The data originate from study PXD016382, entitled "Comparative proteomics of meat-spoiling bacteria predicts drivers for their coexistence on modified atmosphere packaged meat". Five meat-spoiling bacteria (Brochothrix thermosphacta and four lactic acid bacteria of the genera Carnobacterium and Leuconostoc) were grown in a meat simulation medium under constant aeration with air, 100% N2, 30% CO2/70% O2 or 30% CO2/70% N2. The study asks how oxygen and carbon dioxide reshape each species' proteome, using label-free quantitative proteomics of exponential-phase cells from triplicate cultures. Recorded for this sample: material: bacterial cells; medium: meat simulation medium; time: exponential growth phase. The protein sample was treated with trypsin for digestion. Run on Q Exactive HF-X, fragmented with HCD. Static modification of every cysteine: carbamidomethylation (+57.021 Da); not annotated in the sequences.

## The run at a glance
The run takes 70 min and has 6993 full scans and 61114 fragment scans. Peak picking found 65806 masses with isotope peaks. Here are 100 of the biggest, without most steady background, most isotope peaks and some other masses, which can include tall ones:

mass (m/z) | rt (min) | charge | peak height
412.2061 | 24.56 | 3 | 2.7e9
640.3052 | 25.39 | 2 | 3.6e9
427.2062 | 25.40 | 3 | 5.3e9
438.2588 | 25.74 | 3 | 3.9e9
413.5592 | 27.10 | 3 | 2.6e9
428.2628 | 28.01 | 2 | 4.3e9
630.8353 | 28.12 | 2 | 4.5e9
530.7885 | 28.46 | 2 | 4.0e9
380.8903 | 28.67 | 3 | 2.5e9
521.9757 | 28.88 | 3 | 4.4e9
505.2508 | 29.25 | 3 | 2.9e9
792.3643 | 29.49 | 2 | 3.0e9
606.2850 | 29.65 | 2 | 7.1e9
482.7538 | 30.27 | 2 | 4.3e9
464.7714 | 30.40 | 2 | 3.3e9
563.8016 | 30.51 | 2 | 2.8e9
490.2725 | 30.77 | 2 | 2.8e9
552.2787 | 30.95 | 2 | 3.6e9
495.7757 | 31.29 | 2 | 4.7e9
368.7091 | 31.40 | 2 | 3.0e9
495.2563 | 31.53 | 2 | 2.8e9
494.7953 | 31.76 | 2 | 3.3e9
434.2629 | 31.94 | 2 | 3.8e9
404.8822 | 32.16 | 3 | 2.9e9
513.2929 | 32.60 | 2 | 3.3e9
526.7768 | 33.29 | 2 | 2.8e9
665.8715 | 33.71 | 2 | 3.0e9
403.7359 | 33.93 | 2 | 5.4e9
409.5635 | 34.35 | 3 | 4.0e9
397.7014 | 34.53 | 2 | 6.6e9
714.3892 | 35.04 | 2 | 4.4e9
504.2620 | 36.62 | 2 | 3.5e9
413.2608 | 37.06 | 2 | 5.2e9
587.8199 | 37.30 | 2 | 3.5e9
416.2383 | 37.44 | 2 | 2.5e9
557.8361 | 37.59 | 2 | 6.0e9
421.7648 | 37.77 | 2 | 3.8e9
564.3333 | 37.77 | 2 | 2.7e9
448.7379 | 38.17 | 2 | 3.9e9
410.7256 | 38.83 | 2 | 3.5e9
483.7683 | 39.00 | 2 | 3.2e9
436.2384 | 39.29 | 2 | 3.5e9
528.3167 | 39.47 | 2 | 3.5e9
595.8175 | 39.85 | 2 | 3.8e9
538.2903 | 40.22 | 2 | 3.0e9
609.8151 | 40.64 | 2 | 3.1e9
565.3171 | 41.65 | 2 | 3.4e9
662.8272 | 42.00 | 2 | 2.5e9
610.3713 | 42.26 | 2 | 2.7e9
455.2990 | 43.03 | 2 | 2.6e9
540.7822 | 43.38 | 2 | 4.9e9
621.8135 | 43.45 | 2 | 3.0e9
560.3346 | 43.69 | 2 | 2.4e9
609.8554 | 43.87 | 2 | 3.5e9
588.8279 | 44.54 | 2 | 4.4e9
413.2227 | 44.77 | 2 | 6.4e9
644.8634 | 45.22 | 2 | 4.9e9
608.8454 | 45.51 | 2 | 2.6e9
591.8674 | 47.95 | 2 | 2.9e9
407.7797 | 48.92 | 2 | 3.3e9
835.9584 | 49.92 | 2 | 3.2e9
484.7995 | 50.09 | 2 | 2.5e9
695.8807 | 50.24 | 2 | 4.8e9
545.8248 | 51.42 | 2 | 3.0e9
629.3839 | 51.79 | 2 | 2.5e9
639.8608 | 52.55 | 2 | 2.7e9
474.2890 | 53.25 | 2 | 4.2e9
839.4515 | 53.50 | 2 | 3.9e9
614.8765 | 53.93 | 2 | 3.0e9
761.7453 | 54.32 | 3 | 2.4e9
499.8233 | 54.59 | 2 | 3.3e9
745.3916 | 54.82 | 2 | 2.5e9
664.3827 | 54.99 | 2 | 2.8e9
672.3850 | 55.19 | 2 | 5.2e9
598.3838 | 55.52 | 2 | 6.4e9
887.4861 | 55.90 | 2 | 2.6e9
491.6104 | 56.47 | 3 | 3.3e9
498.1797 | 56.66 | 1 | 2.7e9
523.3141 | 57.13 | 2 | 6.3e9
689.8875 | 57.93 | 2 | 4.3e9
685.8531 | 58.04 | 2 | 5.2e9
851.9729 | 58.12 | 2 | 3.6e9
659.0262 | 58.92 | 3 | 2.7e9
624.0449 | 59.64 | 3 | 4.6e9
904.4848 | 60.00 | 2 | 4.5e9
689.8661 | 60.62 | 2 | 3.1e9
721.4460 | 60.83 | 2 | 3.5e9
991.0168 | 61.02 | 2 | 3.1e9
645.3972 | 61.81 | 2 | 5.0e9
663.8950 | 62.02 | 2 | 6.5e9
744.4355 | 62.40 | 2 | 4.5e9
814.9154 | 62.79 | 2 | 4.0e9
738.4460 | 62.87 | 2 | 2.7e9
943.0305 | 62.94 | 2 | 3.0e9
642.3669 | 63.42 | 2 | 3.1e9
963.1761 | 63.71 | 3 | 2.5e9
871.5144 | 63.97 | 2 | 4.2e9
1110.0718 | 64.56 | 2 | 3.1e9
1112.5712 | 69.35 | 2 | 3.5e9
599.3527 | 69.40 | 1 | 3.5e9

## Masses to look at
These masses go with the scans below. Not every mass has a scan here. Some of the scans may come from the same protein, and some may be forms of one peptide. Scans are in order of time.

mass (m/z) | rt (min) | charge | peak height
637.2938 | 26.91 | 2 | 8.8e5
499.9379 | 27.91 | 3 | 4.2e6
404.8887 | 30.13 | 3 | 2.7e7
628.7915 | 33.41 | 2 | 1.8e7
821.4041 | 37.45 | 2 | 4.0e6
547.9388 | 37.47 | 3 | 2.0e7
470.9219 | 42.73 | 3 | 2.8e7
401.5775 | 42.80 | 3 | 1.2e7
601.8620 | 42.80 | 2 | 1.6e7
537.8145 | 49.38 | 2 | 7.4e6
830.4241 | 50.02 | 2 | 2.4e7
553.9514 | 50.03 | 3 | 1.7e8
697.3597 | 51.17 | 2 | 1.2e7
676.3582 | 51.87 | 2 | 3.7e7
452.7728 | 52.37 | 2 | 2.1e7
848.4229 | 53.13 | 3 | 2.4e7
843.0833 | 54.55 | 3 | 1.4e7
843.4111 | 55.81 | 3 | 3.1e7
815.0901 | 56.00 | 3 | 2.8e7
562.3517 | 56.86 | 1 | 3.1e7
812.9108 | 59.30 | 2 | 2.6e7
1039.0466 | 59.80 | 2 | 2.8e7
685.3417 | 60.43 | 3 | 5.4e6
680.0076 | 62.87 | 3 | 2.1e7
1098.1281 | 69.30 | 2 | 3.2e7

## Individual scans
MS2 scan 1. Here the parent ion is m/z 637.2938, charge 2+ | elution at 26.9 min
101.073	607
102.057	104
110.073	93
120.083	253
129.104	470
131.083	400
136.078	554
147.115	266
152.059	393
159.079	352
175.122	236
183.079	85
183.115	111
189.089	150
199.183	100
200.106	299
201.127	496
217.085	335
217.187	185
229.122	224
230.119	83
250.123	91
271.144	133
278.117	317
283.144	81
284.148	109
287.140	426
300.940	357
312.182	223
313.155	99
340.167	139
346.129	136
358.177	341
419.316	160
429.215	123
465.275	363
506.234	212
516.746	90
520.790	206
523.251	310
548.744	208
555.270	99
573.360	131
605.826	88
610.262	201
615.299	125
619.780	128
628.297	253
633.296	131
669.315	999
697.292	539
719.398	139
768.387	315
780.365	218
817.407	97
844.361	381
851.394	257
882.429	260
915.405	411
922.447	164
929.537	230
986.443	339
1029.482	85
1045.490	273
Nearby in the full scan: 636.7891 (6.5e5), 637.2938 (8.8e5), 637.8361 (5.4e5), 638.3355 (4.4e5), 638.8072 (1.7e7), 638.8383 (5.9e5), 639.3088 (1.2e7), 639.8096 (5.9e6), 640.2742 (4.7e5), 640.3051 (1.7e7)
Fragment matches:
147.115: y1+ +K
610.262: y5+
697.292: y6+ +S
844.361: y7+ +F
915.405: y8+ +A
986.443: y9+ +A
159.079: b2+ +SA
287.140: b3+ +Q
358.177: b4+ +A
429.215: b5+ +A
129.104: y1-H2O+
633.296: y6-CH4SO+
780.365: y7-CH4SO+
922.447: y9-CH4SO+
548.744: y10-H2O++
340.167: b4-H2O+
131.083: a2+
271.144: internal-AQA
101.073: Imm-Q
120.083: Imm-F
Candidate: SAQAAFSSM[+15.9949]NDK isolated at M+1
Probability: 99%

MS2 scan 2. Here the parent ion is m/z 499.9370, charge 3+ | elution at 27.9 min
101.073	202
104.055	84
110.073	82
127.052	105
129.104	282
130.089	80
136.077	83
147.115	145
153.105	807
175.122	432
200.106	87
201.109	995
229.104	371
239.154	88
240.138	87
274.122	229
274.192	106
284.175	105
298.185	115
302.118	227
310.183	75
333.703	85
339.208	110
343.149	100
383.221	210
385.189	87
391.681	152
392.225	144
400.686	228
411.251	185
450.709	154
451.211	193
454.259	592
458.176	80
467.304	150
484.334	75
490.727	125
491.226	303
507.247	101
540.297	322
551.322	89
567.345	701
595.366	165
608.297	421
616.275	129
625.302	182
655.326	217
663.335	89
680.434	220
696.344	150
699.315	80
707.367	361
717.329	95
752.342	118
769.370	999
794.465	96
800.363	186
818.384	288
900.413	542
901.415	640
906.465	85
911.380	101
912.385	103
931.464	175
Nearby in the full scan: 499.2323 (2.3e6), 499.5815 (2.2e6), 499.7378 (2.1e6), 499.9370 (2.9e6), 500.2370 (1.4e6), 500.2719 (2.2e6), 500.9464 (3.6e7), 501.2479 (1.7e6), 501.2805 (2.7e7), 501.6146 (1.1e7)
Fragment matches:
175.122: y1+ +R
383.221: y3+ +AH
454.259: y4+ +A
567.345: y5+ +I
284.175: y5++
680.434: y6+ +I
616.275: b5+
717.329: b6+ +T
818.384: b7+ +T
931.464: b8+ +I
699.315: b6-H2O+
800.363: b7-H2O+
400.686: b7-H2O++
101.073: Imm-Q
110.073: Imm-H
Candidate: ERSDQTTIIAAHR
Probability: 99%

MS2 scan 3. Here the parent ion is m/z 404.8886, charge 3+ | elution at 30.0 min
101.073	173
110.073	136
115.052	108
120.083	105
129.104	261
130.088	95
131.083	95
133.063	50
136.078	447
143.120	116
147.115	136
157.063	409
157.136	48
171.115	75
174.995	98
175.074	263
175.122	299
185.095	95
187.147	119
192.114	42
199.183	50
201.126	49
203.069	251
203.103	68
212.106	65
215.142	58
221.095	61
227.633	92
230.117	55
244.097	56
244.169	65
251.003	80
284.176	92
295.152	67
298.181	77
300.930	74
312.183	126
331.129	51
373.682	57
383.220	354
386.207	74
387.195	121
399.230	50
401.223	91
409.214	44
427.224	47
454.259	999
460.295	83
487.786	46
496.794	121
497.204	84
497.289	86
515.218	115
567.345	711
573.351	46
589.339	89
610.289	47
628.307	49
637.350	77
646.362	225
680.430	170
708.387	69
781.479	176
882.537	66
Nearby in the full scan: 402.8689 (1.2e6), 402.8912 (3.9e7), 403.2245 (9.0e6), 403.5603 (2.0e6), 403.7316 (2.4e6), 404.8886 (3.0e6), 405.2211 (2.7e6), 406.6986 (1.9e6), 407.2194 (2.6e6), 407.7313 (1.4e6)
Relative to scan 2, the neutral mass is about 285.15 Da lighter. Recurring here: that scan's y1+, y3+, y4+, y5+, y5++ and y6+. Moved by the same mass: that scan's b5+ to 331.129 (b3+ here).
Fragment matches:
175.122: y1+ +R
312.183: y2+ +H
383.220: y3+ +A
192.114: y3++
454.259: y4+ +A
227.633: y4++
567.345: y5+ +I
284.176: y5++
680.430: y6+ +I
781.479: y7+ +T
882.537: y8+ +T
203.069: b2+ +SD
331.129: b3+ +Q
295.152: y2-NH3+
496.794: y9-H2O++
497.289: y9-NH3++
515.218: b5-H2O+
628.307: b6-H2O+
175.074: a2+
187.147: internal-TI-CO
212.106: internal-QT-H2O
215.142: internal-TI
230.117: internal-QT
244.097: internal-DQ
101.073: Imm-Q
110.073: Imm-H
Candidate: SDQTTIIAAHR
Probability: 99%

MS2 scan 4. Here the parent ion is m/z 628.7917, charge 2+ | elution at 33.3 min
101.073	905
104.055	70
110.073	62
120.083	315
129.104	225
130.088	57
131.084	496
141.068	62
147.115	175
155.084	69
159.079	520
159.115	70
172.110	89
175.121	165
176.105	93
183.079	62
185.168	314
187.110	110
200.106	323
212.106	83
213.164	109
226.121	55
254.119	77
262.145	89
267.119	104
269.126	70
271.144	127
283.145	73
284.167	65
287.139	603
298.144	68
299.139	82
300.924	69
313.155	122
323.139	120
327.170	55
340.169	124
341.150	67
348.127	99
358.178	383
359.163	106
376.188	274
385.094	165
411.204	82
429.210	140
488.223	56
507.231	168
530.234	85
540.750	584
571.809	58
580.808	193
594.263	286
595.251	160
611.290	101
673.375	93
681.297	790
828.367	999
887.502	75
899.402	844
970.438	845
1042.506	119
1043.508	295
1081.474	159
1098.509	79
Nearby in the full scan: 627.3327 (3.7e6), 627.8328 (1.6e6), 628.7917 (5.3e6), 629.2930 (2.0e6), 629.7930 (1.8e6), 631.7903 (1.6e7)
Fragment matches:
147.115: y1+ +K
262.145: y2+ +D
376.188: y3+ +N
507.231: y4+ +M
594.263: y5+ +S
681.297: y6+ +S
341.150: y6++
828.367: y7+ +F
899.402: y8+ +A
970.438: y9+ +A
1098.509: y10+ +Q
159.079: b2+ +SA
287.139: b3+ +Q
358.178: b4+ +A
129.104: y1-H2O+
130.088: y1-NH3+
359.163: y3-NH3+
1081.474: y10-NH3+
540.750: y10-H2O++
141.068: b2-H2O+
269.126: b3-H2O+
340.169: b4-H2O+
411.204: b5-H2O+
131.084: a2+
172.110: internal-AQ-CO
200.106: internal-AQ
271.144: internal-AQA
101.073: Imm-Q
104.055: Imm-M
120.083: Imm-F
Candidate: SAQAAFSSMNDK
Probability: 99%

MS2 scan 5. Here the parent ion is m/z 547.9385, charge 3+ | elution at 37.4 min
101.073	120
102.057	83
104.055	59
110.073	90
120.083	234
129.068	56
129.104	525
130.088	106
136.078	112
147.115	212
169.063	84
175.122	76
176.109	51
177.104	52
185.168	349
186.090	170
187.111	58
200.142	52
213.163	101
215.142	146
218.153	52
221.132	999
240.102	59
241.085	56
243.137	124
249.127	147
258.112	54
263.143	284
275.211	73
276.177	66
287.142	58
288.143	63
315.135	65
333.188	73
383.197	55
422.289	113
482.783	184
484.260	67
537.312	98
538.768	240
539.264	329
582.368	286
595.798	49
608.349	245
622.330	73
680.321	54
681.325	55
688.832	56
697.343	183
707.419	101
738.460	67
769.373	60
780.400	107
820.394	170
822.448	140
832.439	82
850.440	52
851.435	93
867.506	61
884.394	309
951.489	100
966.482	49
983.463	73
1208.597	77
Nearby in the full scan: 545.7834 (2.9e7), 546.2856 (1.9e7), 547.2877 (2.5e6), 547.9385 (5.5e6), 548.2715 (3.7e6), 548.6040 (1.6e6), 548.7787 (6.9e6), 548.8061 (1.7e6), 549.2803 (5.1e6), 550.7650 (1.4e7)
Fragment matches:
147.115: y1+ +K
275.211: y2+ +K
537.312: y4+ +DF
608.349: y5+ +A
707.419: y6+ +V
822.448: y7+ +D
951.489: y8+ +E
1208.597: y10+ +EQ
697.343: y12++ +GQ
249.127: b2+ +TF
129.104: y1-H2O+
130.088: y1-NH3+
595.798: y10-H2O++
688.832: y12-NH3++
221.132: a2+
315.135: internal-GQE
101.073: Imm-Q
102.057: Imm-E
120.083: Imm-F
Candidate: TFGQEQEDVADFKK
Probability: 99%

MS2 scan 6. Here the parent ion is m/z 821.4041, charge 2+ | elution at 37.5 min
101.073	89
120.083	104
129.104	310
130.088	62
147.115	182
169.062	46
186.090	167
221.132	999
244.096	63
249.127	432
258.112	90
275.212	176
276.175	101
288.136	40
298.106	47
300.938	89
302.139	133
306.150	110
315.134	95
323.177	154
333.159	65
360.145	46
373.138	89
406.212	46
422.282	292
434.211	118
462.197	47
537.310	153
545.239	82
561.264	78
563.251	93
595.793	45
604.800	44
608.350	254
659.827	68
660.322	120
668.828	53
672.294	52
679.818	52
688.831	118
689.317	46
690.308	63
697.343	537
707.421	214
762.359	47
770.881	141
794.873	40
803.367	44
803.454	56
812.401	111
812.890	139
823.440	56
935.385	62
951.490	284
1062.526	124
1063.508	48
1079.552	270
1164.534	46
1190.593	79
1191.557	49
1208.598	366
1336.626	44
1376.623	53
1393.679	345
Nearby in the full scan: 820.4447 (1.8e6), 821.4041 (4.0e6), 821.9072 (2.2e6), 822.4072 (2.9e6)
The same neutral mass as scan 5, in a different charge state and at about the same time. The peaks in common include scan 5's y1+, y2+, y4+, y5+, y6+, y8+, y10+ and y12++.
Fragment matches:
147.115: y1+ +K
275.212: y2+ +K
422.282: y3+ +F
537.310: y4+ +D
608.350: y5+ +A
707.421: y6+ +V
951.490: y8+ +ED
1079.552: y9+ +Q
1208.598: y10+ +E
604.800: y10++
668.828: y11++ +Q
1393.679: y12+ +G
697.343: y12++
770.881: y13++ +F
249.127: b2+ +TF
306.150: b3+ +G
434.211: b4+ +Q
563.251: b5+ +E
935.385: b8+ +QED
129.104: y1-H2O+
130.088: y1-NH3+
1062.526: y9-NH3+
1190.593: y10-H2O+
595.793: y10-H2O++
659.827: y11-H2O++
660.322: y11-NH3++
688.831: y12-NH3++
762.359: y13-NH3++
288.136: b3-H2O+
545.239: b5-H2O+
221.132: a2+
406.212: a4+
812.401: prec-H2O++
812.890: prec-NH3++
186.090: internal-GQ
258.112: internal-QE
276.175: internal-FK
315.134: internal-GQE
333.159: internal-FGQ
373.138: internal-QED
101.073: Imm-Q
120.083: Imm-F
Candidate: TFGQEQEDVADFKK
Probability: 99%

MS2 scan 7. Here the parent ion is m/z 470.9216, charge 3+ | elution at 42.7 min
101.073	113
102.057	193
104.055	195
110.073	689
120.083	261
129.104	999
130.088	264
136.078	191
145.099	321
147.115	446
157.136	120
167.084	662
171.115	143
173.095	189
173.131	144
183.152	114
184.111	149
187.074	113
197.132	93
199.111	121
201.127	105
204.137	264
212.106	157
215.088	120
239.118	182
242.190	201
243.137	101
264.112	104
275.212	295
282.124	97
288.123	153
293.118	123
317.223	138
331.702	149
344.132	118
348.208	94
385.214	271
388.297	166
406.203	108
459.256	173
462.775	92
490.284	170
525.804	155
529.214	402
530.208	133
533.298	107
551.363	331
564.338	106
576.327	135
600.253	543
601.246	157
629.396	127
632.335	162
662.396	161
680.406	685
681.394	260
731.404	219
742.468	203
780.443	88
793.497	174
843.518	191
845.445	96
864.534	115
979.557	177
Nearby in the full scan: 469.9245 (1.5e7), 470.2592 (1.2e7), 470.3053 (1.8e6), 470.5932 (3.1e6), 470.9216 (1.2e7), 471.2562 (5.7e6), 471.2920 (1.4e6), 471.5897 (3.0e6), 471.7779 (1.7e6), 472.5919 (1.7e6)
Fragment matches:
147.115: y1+ +K
275.212: y2+ +K
388.297: y3+ +L
551.363: y4+ +Y
680.406: y5+ +E
793.497: y6+ +I
864.534: y7+ +A
979.557: y8+ +D
490.284: y8++
525.804: y9++ +A
576.327: y10++ +T
129.104: y1-H2O+
130.088: y1-NH3+
662.396: y5-H2O+
331.702: y5-H2O++
344.132: b3-NH3+
529.214: b5-H2O+
600.253: b6-H2O+
101.073: a1+
288.123: internal-TAD
406.203: internal-IEY
102.057: Imm-E
104.055: Imm-M
136.078: Imm-Y
Candidate: QMTADAIEYLKK
Probability: 99%

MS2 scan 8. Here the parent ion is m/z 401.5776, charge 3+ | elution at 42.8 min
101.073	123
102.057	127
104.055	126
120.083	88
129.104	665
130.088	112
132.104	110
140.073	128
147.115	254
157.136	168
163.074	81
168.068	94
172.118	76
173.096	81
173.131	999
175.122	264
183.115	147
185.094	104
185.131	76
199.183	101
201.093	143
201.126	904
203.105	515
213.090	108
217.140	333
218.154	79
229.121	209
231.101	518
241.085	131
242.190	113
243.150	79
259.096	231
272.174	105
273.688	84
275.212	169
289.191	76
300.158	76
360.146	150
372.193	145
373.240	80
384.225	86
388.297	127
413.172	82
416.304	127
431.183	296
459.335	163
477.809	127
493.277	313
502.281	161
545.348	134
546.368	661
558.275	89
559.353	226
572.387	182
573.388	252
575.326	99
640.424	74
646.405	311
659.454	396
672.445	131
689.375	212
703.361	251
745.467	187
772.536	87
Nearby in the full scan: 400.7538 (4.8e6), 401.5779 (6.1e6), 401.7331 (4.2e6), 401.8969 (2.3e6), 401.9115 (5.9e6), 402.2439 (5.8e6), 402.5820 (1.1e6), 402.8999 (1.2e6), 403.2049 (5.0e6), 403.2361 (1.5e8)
Fragment matches:
147.115: y1+ +K
275.212: y2+ +K
388.297: y3+ +L
459.335: y4+ +A
546.368: y5+ +S
273.688: y5++
659.454: y6+ +L
772.536: y7+ +I
231.101: b2+ +TE
360.146: b3+ +E
431.183: b4+ +A
129.104: y1-H2O+
130.088: y1-NH3+
477.809: y9-H2O++
213.090: b2-H2O+
413.172: b4-H2O+
203.105: a2+
102.057: Imm-E
Candidate: TEEAILSALKK
Probability: 99%

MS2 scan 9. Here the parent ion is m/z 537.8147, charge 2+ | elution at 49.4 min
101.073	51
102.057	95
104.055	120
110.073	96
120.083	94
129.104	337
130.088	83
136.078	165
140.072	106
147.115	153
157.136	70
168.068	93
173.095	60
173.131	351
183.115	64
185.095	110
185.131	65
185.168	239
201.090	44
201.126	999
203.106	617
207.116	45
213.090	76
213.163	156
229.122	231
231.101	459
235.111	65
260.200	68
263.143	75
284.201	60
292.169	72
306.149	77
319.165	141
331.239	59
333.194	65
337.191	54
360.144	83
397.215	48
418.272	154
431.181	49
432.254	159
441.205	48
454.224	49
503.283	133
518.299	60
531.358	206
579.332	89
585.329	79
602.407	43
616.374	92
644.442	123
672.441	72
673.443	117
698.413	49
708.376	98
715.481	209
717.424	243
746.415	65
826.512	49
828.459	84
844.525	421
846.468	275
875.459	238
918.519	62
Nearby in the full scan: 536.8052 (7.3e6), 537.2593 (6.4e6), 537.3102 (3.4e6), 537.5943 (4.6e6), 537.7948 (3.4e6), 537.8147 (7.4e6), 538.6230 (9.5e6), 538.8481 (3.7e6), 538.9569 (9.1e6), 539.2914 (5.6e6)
Against scan 8, the neutral mass is about 128.10 Da lighter. Shared peaks include that scan's b2+, b3+, b4+ and y1+. Shifted by that mass: that scan's y3+ to 260.200 (y2+ here), y4+ to 331.239 (y3+ here), y5+ to 418.272 (y4+ here), y6+ to 531.358 (y5+ here), y7+ to 644.442 (y6+ here).
Fragment matches:
147.115: y1+ +K
260.200: y2+ +L
331.239: y3+ +A
418.272: y4+ +S
531.358: y5+ +L
644.442: y6+ +I
715.481: y7+ +A
844.525: y8+ +E
231.101: b2+ +TE
360.144: b3+ +E
431.181: b4+ +A
129.104: y1-H2O+
130.088: y1-NH3+
826.512: y8-H2O+
213.090: b2-H2O+
203.106: a2+
102.057: Imm-E
Candidate: TEEAILSALK
Probability: 99%
Probable co-eluting peptide: DLETLALGDK/2 at m/z 537.79, with b2+ 229.122, y3+ 319.165, y4+ 432.254, y6+ 616.374, y7+ 717.424, y8+ 846.468

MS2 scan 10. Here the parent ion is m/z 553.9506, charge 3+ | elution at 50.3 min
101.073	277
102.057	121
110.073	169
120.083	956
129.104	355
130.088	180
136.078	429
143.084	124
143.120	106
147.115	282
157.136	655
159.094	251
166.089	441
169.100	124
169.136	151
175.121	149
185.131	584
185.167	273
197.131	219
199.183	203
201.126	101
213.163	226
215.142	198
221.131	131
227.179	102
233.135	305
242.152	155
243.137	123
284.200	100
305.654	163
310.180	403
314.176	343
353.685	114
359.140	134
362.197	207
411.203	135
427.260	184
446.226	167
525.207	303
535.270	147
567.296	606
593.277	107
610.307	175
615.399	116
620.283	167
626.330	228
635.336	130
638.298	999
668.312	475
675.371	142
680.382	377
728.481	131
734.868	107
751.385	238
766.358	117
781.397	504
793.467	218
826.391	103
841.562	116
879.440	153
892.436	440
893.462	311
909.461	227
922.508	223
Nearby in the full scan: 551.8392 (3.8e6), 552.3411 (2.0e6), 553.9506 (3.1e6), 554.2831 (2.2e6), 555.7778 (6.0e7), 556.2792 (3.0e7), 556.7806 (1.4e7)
Fragment matches:
147.115: y1+ +K
310.180: y2+ +Y
668.312: y5+ +DGW
781.397: y6+ +L
909.461: y7+ +Q
525.207: b5+
638.298: b6+ +L
751.385: b7+ +I
879.440: b8+ +Q
129.104: y1-H2O+
130.088: y1-NH3+
535.270: y4-H2O+
892.436: y7-NH3+
446.226: y7-H2O++
620.283: b6-H2O+
610.307: a6+
359.140: internal-DGW
101.073: Imm-Q
102.057: Imm-E
110.073: Imm-H
136.078: Imm-Y
159.094: Imm-W
Candidate: GNHSELIQLDGWYK
Probability: 99%

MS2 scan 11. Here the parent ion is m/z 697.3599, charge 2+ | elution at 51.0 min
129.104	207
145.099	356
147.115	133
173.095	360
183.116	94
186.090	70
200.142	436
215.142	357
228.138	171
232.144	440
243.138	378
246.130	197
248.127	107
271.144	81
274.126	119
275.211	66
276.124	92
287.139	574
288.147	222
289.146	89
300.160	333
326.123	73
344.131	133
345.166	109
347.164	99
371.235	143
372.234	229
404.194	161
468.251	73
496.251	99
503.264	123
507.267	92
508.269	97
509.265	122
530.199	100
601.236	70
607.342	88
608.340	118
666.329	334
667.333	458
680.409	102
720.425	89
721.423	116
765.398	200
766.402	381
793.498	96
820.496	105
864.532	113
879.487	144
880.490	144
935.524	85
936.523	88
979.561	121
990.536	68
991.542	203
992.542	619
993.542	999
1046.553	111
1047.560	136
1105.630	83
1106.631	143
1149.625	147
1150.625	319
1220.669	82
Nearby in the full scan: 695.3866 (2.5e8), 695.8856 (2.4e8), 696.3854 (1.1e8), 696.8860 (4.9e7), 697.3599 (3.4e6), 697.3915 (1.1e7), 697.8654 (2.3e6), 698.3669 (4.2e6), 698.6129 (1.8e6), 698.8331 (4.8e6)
Compared with scan 7, this peptide measures about 17.04 Da lighter. The peaks in common include that scan's y1+, y2+, y5+, y6+, y7+ and y8+.
Fragment matches:
147.115: y1+ +K
275.211: y2+ +K
680.409: y5+ +EYL
793.498: y6+ +I
864.532: y7+ +A
979.561: y8+ +D
344.131: b3+ +[-17.0265]-QMT
530.199: b5+ +AD
601.236: b6+ +A
129.104: y1-H2O+
326.123: b3-H2O+
Candidate: [-17.0265]-QMTADAIEYLKK
Probability: 90%
Probable co-eluting peptide: LEGVNLVYVGDGR/2 at m/z 695.88, with y2+ 232.144, b2+ 243.138, b3+ 300.160, y4+ 404.194, y5+ 503.264, y6+ 666.329, y7+ 765.398

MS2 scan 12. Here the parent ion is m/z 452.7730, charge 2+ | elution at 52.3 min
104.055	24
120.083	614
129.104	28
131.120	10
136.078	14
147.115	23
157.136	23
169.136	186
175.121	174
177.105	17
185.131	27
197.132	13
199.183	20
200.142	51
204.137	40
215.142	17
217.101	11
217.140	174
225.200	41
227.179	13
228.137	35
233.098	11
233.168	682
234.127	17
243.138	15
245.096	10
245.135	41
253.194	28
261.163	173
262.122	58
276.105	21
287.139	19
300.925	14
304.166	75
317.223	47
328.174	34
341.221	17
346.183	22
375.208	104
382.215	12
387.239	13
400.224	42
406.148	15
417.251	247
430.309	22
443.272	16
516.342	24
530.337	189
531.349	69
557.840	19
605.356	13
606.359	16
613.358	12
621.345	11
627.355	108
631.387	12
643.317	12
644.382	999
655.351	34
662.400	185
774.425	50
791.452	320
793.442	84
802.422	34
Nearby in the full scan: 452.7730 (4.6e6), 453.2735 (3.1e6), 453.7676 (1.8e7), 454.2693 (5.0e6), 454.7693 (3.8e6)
Fragment matches:
175.121: y1+ +R
304.166: y2+ +E
417.251: y3+ +L
530.337: y4+ +I
644.382: y5+ +N
791.452: y6+ +F
261.163: b2+ +LF
375.208: b3+ +N
287.139: y2-NH3+
400.224: y3-NH3+
627.355: y5-NH3+
774.425: y6-NH3+
233.168: a2+
199.183: internal-IL-CO
200.142: internal-NI-CO
215.142: internal-LE-CO
227.179: internal-IL
228.137: internal-NI
234.127: internal-FN-CO
243.138: internal-LE
262.122: internal-FN
341.221: internal-NIL
120.083: Imm-F
Candidate: LFNILER
Probability: 99%
Probable co-eluting peptide: LMMTLLGK/2 at m/z 453.77, with y1+ 147.115, y2+ 204.137, b2+ 245.135, y3+ 317.223, y4+ 430.309, y6+ 662.400, y7+ 793.442

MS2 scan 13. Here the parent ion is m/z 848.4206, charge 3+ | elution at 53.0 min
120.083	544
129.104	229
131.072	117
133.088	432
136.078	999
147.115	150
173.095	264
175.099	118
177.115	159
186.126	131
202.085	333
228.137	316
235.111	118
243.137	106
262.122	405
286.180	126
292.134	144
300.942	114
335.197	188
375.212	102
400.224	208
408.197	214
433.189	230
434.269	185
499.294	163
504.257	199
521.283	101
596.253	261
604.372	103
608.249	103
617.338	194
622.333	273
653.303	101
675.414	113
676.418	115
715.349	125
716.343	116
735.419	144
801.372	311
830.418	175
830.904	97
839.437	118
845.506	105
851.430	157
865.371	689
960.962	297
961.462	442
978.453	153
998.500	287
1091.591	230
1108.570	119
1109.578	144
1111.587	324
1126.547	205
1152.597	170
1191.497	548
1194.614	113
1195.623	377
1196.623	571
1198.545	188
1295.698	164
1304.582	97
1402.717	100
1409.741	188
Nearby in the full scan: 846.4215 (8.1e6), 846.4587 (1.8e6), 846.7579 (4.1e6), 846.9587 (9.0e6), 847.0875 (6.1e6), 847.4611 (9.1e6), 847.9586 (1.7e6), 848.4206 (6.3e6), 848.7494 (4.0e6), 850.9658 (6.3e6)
Fragment matches:
147.115: y1+ +K
865.371: y7+
433.189: y7++
978.453: y8+ +L
1198.545: y10+ +GY
851.430: b8+
998.500: b9+ +F
1111.587: b10+ +I
1402.717: b13+ +YAG
129.104: y1-H2O+
801.372: y7-CH4SO+
292.134: internal-YAG
120.083: Imm-F
136.078: Imm-Y
Candidate: FLHPNGNAFIYAGYLPEEDTM[+15.9949]K
Probability: 90%
Probable co-eluting peptide: TAINVSDSMVAGIVTSK/2 at m/z 846.96, with b2+ 173.095, b3+ 286.180, y3+ 335.197, b4+ 400.224, y4+ 434.269, b5+ 499.294, y6+ 604.372, y7+ 675.414, y12+ 1194.614

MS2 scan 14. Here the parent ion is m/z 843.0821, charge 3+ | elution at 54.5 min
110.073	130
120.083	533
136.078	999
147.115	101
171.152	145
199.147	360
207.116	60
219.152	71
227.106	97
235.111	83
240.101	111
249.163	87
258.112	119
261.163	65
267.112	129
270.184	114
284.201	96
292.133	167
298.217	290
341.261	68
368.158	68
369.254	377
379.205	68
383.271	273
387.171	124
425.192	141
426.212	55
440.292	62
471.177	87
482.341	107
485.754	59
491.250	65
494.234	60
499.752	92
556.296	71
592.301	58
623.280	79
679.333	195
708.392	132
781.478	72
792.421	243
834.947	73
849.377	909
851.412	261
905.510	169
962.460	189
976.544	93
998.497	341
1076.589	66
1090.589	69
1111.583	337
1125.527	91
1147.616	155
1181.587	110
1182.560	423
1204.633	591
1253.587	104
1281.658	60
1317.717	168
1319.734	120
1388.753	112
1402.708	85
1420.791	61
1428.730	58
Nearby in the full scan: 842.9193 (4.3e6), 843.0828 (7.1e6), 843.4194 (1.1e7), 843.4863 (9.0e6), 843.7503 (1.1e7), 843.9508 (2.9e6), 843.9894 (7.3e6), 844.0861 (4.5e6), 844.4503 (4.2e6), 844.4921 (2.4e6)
Against scan 13, the neutral mass is about 16.02 Da lighter. The peaks in common include that scan's b9+, b10+, b13+ and y1+. Shifted by that mass, divided by the ion's charge: scan 13's y7++ to 425.192, y8+ to 962.460.
Fragment matches:
147.115: y1+ +K
379.205: y3+ +TM
494.234: y4+ +D
623.280: y5+ +E
849.377: y7+ +PE
425.192: y7++
962.460: y8+ +L
1125.527: y9+ +Y
1182.560: y10+ +G
1253.587: y11+ +A
261.163: b2+ +FL
426.212: b8++
998.497: b9+ +F
499.752: b9++
1111.583: b10+ +I
556.296: b10++
1402.708: b13+ +YAG
1181.587: y21-H2O++
592.301: b5-NH3+
207.116: internal-YA-CO
227.106: internal-PE
235.111: internal-YA
292.133: internal-YAG
471.177: internal-PEED
110.073: Imm-H
120.083: Imm-F
136.078: Imm-Y
Candidate: FLHPNGNAFIYAGYLPEEDTMK
Probability: 99%
Probable co-eluting peptide: VVVALGGNAILSTDASAK/2 at m/z 843.49, with b2+ 199.147, b3+ 298.217, b4+ 369.254, b5+ 482.341, y5+ 491.250, y7+ 679.333, y8+ 792.421, y9+ 905.510, y10+ 976.544, y11+ 1090.589, y12+ 1147.616, y13+ 1204.633, y14+ 1317.717, y15+ 1388.753

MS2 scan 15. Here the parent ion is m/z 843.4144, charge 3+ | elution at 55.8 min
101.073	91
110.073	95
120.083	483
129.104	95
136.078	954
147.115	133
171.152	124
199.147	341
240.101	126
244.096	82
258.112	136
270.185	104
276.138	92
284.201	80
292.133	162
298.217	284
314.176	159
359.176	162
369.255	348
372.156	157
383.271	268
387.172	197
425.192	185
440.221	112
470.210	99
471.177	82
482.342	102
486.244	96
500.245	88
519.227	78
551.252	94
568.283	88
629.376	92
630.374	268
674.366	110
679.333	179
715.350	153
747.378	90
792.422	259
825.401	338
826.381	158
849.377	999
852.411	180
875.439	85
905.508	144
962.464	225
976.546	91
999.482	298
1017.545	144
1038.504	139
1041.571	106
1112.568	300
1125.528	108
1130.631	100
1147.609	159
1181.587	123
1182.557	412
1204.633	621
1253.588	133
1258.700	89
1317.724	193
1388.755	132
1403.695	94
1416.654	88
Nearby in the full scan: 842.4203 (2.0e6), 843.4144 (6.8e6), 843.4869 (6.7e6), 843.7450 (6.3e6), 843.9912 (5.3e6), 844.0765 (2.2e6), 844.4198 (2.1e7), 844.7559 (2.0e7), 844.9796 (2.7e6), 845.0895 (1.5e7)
Relative to scan 14, this peptide measures about 1.00 Da heavier. Shared peaks include that scan's y1+, y7+, y7++, y8+, y9+, y10+ and y11+. Moved by the same mass, divided by the ion's charge: scan 14's b9+ to 999.482, b9++ to 500.245, b10+ to 1112.568, b13+ to 1403.695.
Fragment matches:
147.115: y1+ +K
849.377: y7+
425.192: y7++
962.464: y8+ +L
1125.528: y9+ +Y
1182.557: y10+ +G
1253.588: y11+ +A
1416.654: y12+ +Y
852.411: b8+
999.482: b9+ +F
500.245: b9++
1112.568: b10+ +I
1403.695: b13+ +YAG
129.104: y1-H2O+
292.133: internal-YAG
471.177: internal-PEED
110.073: Imm-H
120.083: Imm-F
136.078: Imm-Y
Candidate: FLHPN[+0.9840]GNAFIYAGYLPEEDTMK
Probability: 65%
Close rivals: FLHPNGN[+0.9840]AFIYAGYLPEEDTMK - 15%; something unlisted - 20%
The fragments leave the site open.

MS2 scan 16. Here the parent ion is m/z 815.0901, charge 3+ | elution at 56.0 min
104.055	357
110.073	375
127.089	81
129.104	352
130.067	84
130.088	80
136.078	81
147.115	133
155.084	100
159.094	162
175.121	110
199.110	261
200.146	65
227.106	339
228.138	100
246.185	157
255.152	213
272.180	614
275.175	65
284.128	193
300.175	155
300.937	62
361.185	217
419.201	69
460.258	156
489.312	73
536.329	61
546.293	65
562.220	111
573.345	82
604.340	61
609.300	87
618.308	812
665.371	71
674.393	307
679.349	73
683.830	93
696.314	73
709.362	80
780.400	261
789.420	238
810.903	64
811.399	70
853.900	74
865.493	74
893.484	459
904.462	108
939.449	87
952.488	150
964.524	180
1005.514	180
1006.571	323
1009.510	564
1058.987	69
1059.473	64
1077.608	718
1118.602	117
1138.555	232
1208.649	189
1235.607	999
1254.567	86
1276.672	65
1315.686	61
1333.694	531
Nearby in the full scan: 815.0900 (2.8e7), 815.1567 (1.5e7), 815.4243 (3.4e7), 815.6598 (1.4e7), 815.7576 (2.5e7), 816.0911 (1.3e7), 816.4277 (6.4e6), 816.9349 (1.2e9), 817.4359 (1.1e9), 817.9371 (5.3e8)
Fragment matches:
175.121: y1+ +R
361.185: y3+ +GE
460.258: y4+ +V
573.345: y5+ +L
674.393: y6+ +T
789.420: y7+ +D
952.488: y8+ +Y
1009.510: y9+ +G
1138.555: y10+ +E
1235.607: y11+ +P
618.308: y11++
683.830: y12++ +M
536.329: b5+
665.371: b6+ +E
780.400: b7+ +D
893.484: b8+ +I
1006.571: b9+ +L
1077.608: b10+ +A
1208.649: b11+ +M
609.300: y11-H2O++
865.493: a8+
199.110: internal-PE-CO
227.106: internal-PE
284.128: internal-PEG
562.220: internal-PEGYD
104.055: Imm-M
110.073: Imm-H
136.078: Imm-Y
Candidate: LTAIHEDILAMPEGYDTLVGER
Probability: 99%

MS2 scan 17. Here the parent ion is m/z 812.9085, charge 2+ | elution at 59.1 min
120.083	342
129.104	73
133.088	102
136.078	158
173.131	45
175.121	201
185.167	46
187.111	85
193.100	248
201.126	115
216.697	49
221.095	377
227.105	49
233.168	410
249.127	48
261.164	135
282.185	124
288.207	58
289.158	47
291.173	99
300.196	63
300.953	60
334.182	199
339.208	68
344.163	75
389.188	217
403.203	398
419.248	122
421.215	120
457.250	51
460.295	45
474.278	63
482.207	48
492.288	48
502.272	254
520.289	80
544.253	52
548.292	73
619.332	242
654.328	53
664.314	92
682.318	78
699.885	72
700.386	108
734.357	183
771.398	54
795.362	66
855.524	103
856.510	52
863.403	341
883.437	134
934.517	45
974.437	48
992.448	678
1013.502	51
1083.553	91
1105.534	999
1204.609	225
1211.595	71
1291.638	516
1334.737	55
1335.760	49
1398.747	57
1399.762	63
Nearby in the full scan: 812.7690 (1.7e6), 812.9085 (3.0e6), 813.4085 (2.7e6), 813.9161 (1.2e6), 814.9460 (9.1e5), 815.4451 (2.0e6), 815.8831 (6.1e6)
Fragment matches:
175.121: y1+ +R
288.207: y2+ +I
419.248: y3+ +M
548.292: y4+ +E
619.332: y5+ +A
734.357: y6+ +D
863.403: y7+ +E
992.448: y8+ +E
1105.534: y9+ +L
1204.609: y10+ +V
1291.638: y11+ +S
221.095: b2+ +GY
334.182: b3+ +I
421.215: b4+ +S
520.289: b5+ +V
974.437: y8-H2O+
403.203: b4-H2O+
502.272: b5-H2O+
193.100: a2+
492.288: a5+
173.131: internal-IS-CO
187.111: internal-SV
201.126: internal-IS
282.185: internal-ISV-H2O
300.196: internal-ISV
136.078: Imm-Y
Candidate: GYISVLEEDAEMIR
Probability: 99%

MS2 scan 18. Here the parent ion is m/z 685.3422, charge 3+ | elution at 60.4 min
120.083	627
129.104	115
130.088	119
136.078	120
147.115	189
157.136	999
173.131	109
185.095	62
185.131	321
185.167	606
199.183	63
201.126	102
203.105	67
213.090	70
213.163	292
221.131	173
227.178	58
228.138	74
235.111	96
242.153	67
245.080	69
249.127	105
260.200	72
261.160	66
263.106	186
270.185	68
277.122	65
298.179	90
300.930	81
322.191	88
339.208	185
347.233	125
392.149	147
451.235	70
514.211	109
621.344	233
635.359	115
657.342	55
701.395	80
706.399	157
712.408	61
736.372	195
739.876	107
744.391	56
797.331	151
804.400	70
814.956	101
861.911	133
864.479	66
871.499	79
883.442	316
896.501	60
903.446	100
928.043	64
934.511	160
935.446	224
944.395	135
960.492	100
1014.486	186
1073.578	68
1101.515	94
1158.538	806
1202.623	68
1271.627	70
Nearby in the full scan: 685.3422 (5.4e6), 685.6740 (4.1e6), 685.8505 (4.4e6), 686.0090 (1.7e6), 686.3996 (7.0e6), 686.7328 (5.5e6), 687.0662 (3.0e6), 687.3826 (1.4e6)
Fragment matches:
147.115: y1+ +K
260.200: y2+ +L
347.233: y3+ +S
712.408: y6+ +HEV
960.492: y8+ +TM[+15.9949]
1073.578: y9+ +L
1202.623: y10+ +E
739.876: y12++ +FE
804.400: y13++ +E
861.911: y14++ +D
935.446: y15++ +F
185.131: b2+ +AI
129.104: y1-H2O+
130.088: y1-NH3+
896.501: y8-CH4SO+
903.446: y15-CH4SO++
157.136: a2+
392.149: internal-FDE
120.083: Imm-F
Candidate: AIFDEFEELTM[+15.9949]HEVSLK
Probability: 99%
Probable co-eluting peptide: VLGSMFDGIEFR/2 at m/z 685.85, with b2+ 213.163, b3+ 270.185, y2+ 322.191, y3+ 451.235, y5+ 621.344, y6+ 736.372, y7+ 883.442, y8+ 1014.486, y9+ 1101.515, y10+ 1158.538, y11+ 1271.627

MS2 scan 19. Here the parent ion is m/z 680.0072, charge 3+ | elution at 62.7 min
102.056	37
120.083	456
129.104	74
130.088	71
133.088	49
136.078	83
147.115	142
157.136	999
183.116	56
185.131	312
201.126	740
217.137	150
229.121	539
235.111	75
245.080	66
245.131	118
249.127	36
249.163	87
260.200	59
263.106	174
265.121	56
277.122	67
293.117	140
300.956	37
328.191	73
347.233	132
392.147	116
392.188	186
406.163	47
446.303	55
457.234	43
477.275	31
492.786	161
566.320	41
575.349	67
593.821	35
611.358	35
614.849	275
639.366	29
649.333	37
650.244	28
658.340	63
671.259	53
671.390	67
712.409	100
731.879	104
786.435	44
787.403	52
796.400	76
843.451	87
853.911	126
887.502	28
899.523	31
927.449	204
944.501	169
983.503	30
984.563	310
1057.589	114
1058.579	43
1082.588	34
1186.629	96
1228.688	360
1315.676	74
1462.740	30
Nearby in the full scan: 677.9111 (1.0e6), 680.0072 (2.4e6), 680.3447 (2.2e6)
Against scan 18, the neutral mass is about 16.01 Da lighter. Recurring here: scan 18's b2+, y1+, y2+, y3+ and y6+. Moved by the same mass, divided by the ion's charge: that scan's y8+ to 944.501, y9+ to 1057.589, y10+ to 1186.629, y12++ to 731.879, y13++ to 796.400.
Fragment matches:
147.115: y1+ +K
260.200: y2+ +L
347.233: y3+ +S
446.303: y4+ +V
575.349: y5+ +E
712.409: y6+ +H
843.451: y7+ +M
944.501: y8+ +T
1057.589: y9+ +L
1186.629: y10+ +E
593.821: y10++
1315.676: y11+ +E
658.340: y11++
1462.740: y12+ +F
731.879: y12++
796.400: y13++ +E
853.911: y14++ +D
927.449: y15++ +F
185.131: b2+ +AI
129.104: y1-H2O+
130.088: y1-NH3+
649.333: y11-H2O++
157.136: a2+
183.116: internal-SL-H2O
201.126: internal-SL
229.121: internal-EV
235.111: internal-FD-CO
245.080: internal-DE
249.127: internal-EF-CO
263.106: internal-FD
277.122: internal-EF
102.056: Imm-E
120.083: Imm-F
Candidate: AIFDEFEELTMHEVSLK
Probability: 99%

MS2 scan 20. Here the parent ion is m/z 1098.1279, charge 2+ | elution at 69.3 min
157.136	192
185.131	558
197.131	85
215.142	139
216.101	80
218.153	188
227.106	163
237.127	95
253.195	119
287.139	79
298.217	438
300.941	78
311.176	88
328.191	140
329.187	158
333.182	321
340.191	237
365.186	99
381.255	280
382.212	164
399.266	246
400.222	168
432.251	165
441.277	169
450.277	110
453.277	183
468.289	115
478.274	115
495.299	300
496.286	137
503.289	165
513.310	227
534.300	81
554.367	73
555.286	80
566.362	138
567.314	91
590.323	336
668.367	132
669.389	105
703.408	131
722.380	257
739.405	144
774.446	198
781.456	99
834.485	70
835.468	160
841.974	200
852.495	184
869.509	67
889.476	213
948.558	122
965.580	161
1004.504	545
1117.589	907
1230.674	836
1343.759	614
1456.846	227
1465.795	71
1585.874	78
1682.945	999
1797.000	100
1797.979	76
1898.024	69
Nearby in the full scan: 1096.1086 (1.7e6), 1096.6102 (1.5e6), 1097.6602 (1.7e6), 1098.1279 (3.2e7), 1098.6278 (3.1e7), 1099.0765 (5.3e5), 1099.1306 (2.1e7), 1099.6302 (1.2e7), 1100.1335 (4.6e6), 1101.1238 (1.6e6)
Fragment matches:
218.153: y2+ +AK
333.182: y3+ +D
432.251: y4+ +V
503.289: y5+ +A
590.323: y6+ +S
703.408: y7+ +L
774.446: y8+ +A
889.476: y9+ +D
1004.504: y10+ +D
1117.589: y11+ +L
1230.674: y12+ +I
1343.759: y13+ +L
1456.846: y14+ +L
1682.945: y16+ +PE
841.974: y16++
1797.000: y17+ +N
1898.024: y18+ +T
185.131: b2+ +AL
298.217: b3+ +I
399.266: b4+ +T
513.310: b5+ +N
739.405: b7+ +PE
852.495: b8+ +L
965.580: b9+ +L
381.255: b4-H2O+
495.299: b5-H2O+
496.286: b5-NH3+
722.380: b7-NH3+
834.485: b8-H2O+
835.468: b8-NH3+
948.558: b9-NH3+
157.136: a2+
197.131: internal-IT-H2O
215.142: internal-IT
216.101: internal-TN
227.106: internal-PE
311.176: internal-ITN-H2O
329.187: internal-ITN
340.191: internal-PEL
453.277: internal-PELL
566.362: internal-PELLI
Candidate: ALITNPELLILDDALSAVDAK
Probability: 99%

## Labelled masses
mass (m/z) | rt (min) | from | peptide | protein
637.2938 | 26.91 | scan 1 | SAQAAFSSM[+15.9949]NDK isolated at M+1 | Multidrug ABC transporter permease/ATP-binding protein (A0A2R7ZZQ7)
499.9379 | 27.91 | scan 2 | ERSDQTTIIAAHR | Multidrug ABC transporter permease/ATP-binding protein (A0A2R7ZZQ7)
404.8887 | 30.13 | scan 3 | SDQTTIIAAHR | Multidrug ABC transporter permease/ATP-binding protein (A0A2R7ZZQ7)
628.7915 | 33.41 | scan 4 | SAQAAFSSMNDK | Multidrug ABC transporter permease/ATP-binding protein (A0A2R7ZZQ7)
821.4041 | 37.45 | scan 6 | TFGQEQEDVADFKK | Multidrug ABC transporter permease/ATP-binding protein (A0A2R7ZZQ7)
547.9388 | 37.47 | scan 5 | TFGQEQEDVADFKK | Multidrug ABC transporter permease/ATP-binding protein (A0A2R7ZZQ7)
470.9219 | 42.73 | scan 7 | QMTADAIEYLKK | Uncharacterized protein (A0A2R8A3B3)
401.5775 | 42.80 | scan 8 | TEEAILSALKK | Multidrug ABC transporter permease/ATP-binding protein (A0A2R7ZZQ7)
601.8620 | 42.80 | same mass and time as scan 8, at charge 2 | TEEAILSALKK | Multidrug ABC transporter permease/ATP-binding protein (A0A2R7ZZQ7)
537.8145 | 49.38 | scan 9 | TEEAILSALK | Multidrug ABC transporter permease/ATP-binding protein (A0A2R7ZZQ7)
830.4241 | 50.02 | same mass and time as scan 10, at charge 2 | GNHSELIQLDGWYK | Multidrug ABC transporter permease/ATP-binding protein (A0A2R7ZZQ7)
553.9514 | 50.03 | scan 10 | GNHSELIQLDGWYK | Multidrug ABC transporter permease/ATP-binding protein (A0A2R7ZZQ7)
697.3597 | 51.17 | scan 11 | [-17.0265]-QMTADAIEYLKK | Uncharacterized protein (A0A2R8A3B3)
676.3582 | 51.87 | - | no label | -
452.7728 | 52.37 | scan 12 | LFNILER | Multidrug ABC transporter permease/ATP-binding protein (A0A2R7ZZQ7)
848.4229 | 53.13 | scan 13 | FLHPNGNAFIYAGYLPEEDTM[+15.9949]K | Uncharacterized protein (A0A2R8A3B3)
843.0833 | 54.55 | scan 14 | FLHPNGNAFIYAGYLPEEDTMK | Uncharacterized protein (A0A2R8A3B3)
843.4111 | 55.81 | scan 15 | FLHPN[+0.9840]GNAFIYAGYLPEEDTMK (uncertain) | Uncharacterized protein (A0A2R8A3B3), if the peptide is right
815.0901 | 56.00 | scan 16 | LTAIHEDILAMPEGYDTLVGER | Multidrug ABC transporter permease/ATP-binding protein (A0A2R7ZZQ7)
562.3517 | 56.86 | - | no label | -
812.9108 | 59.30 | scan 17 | GYISVLEEDAEMIR | Uncharacterized protein (A0A2R8A3B3)
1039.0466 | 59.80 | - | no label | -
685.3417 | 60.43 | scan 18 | AIFDEFEELTM[+15.9949]HEVSLK | Uncharacterized protein (A0A2R8A3B3)
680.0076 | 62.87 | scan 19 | AIFDEFEELTMHEVSLK | Uncharacterized protein (A0A2R8A3B3)
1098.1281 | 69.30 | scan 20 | ALITNPELLILDDALSAVDAK | Multidrug ABC transporter permease/ATP-binding protein (A0A2R7ZZQ7)

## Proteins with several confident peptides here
- Scans 1, 2, 3, 4, 5, 6, 8, 9, 10, 12, 16 and 20: 10 peptides of Multidrug ABC transporter permease/ATP-binding protein (CKN69_09325, A0A2R7ZZQ7). These scans cover residues 188-199, 212-225, 297-303, 449-470, 487-531 and 553-566 of its 583 residues.
- Scans 7, 11, 13, 14, 17, 18 and 19: 4 peptides of Uncharacterized protein (CKN69_07385, A0A2R8A3B3). These scans cover residues 9-25 and 44-91 of its 152 residues. Scan 15 may belong here too.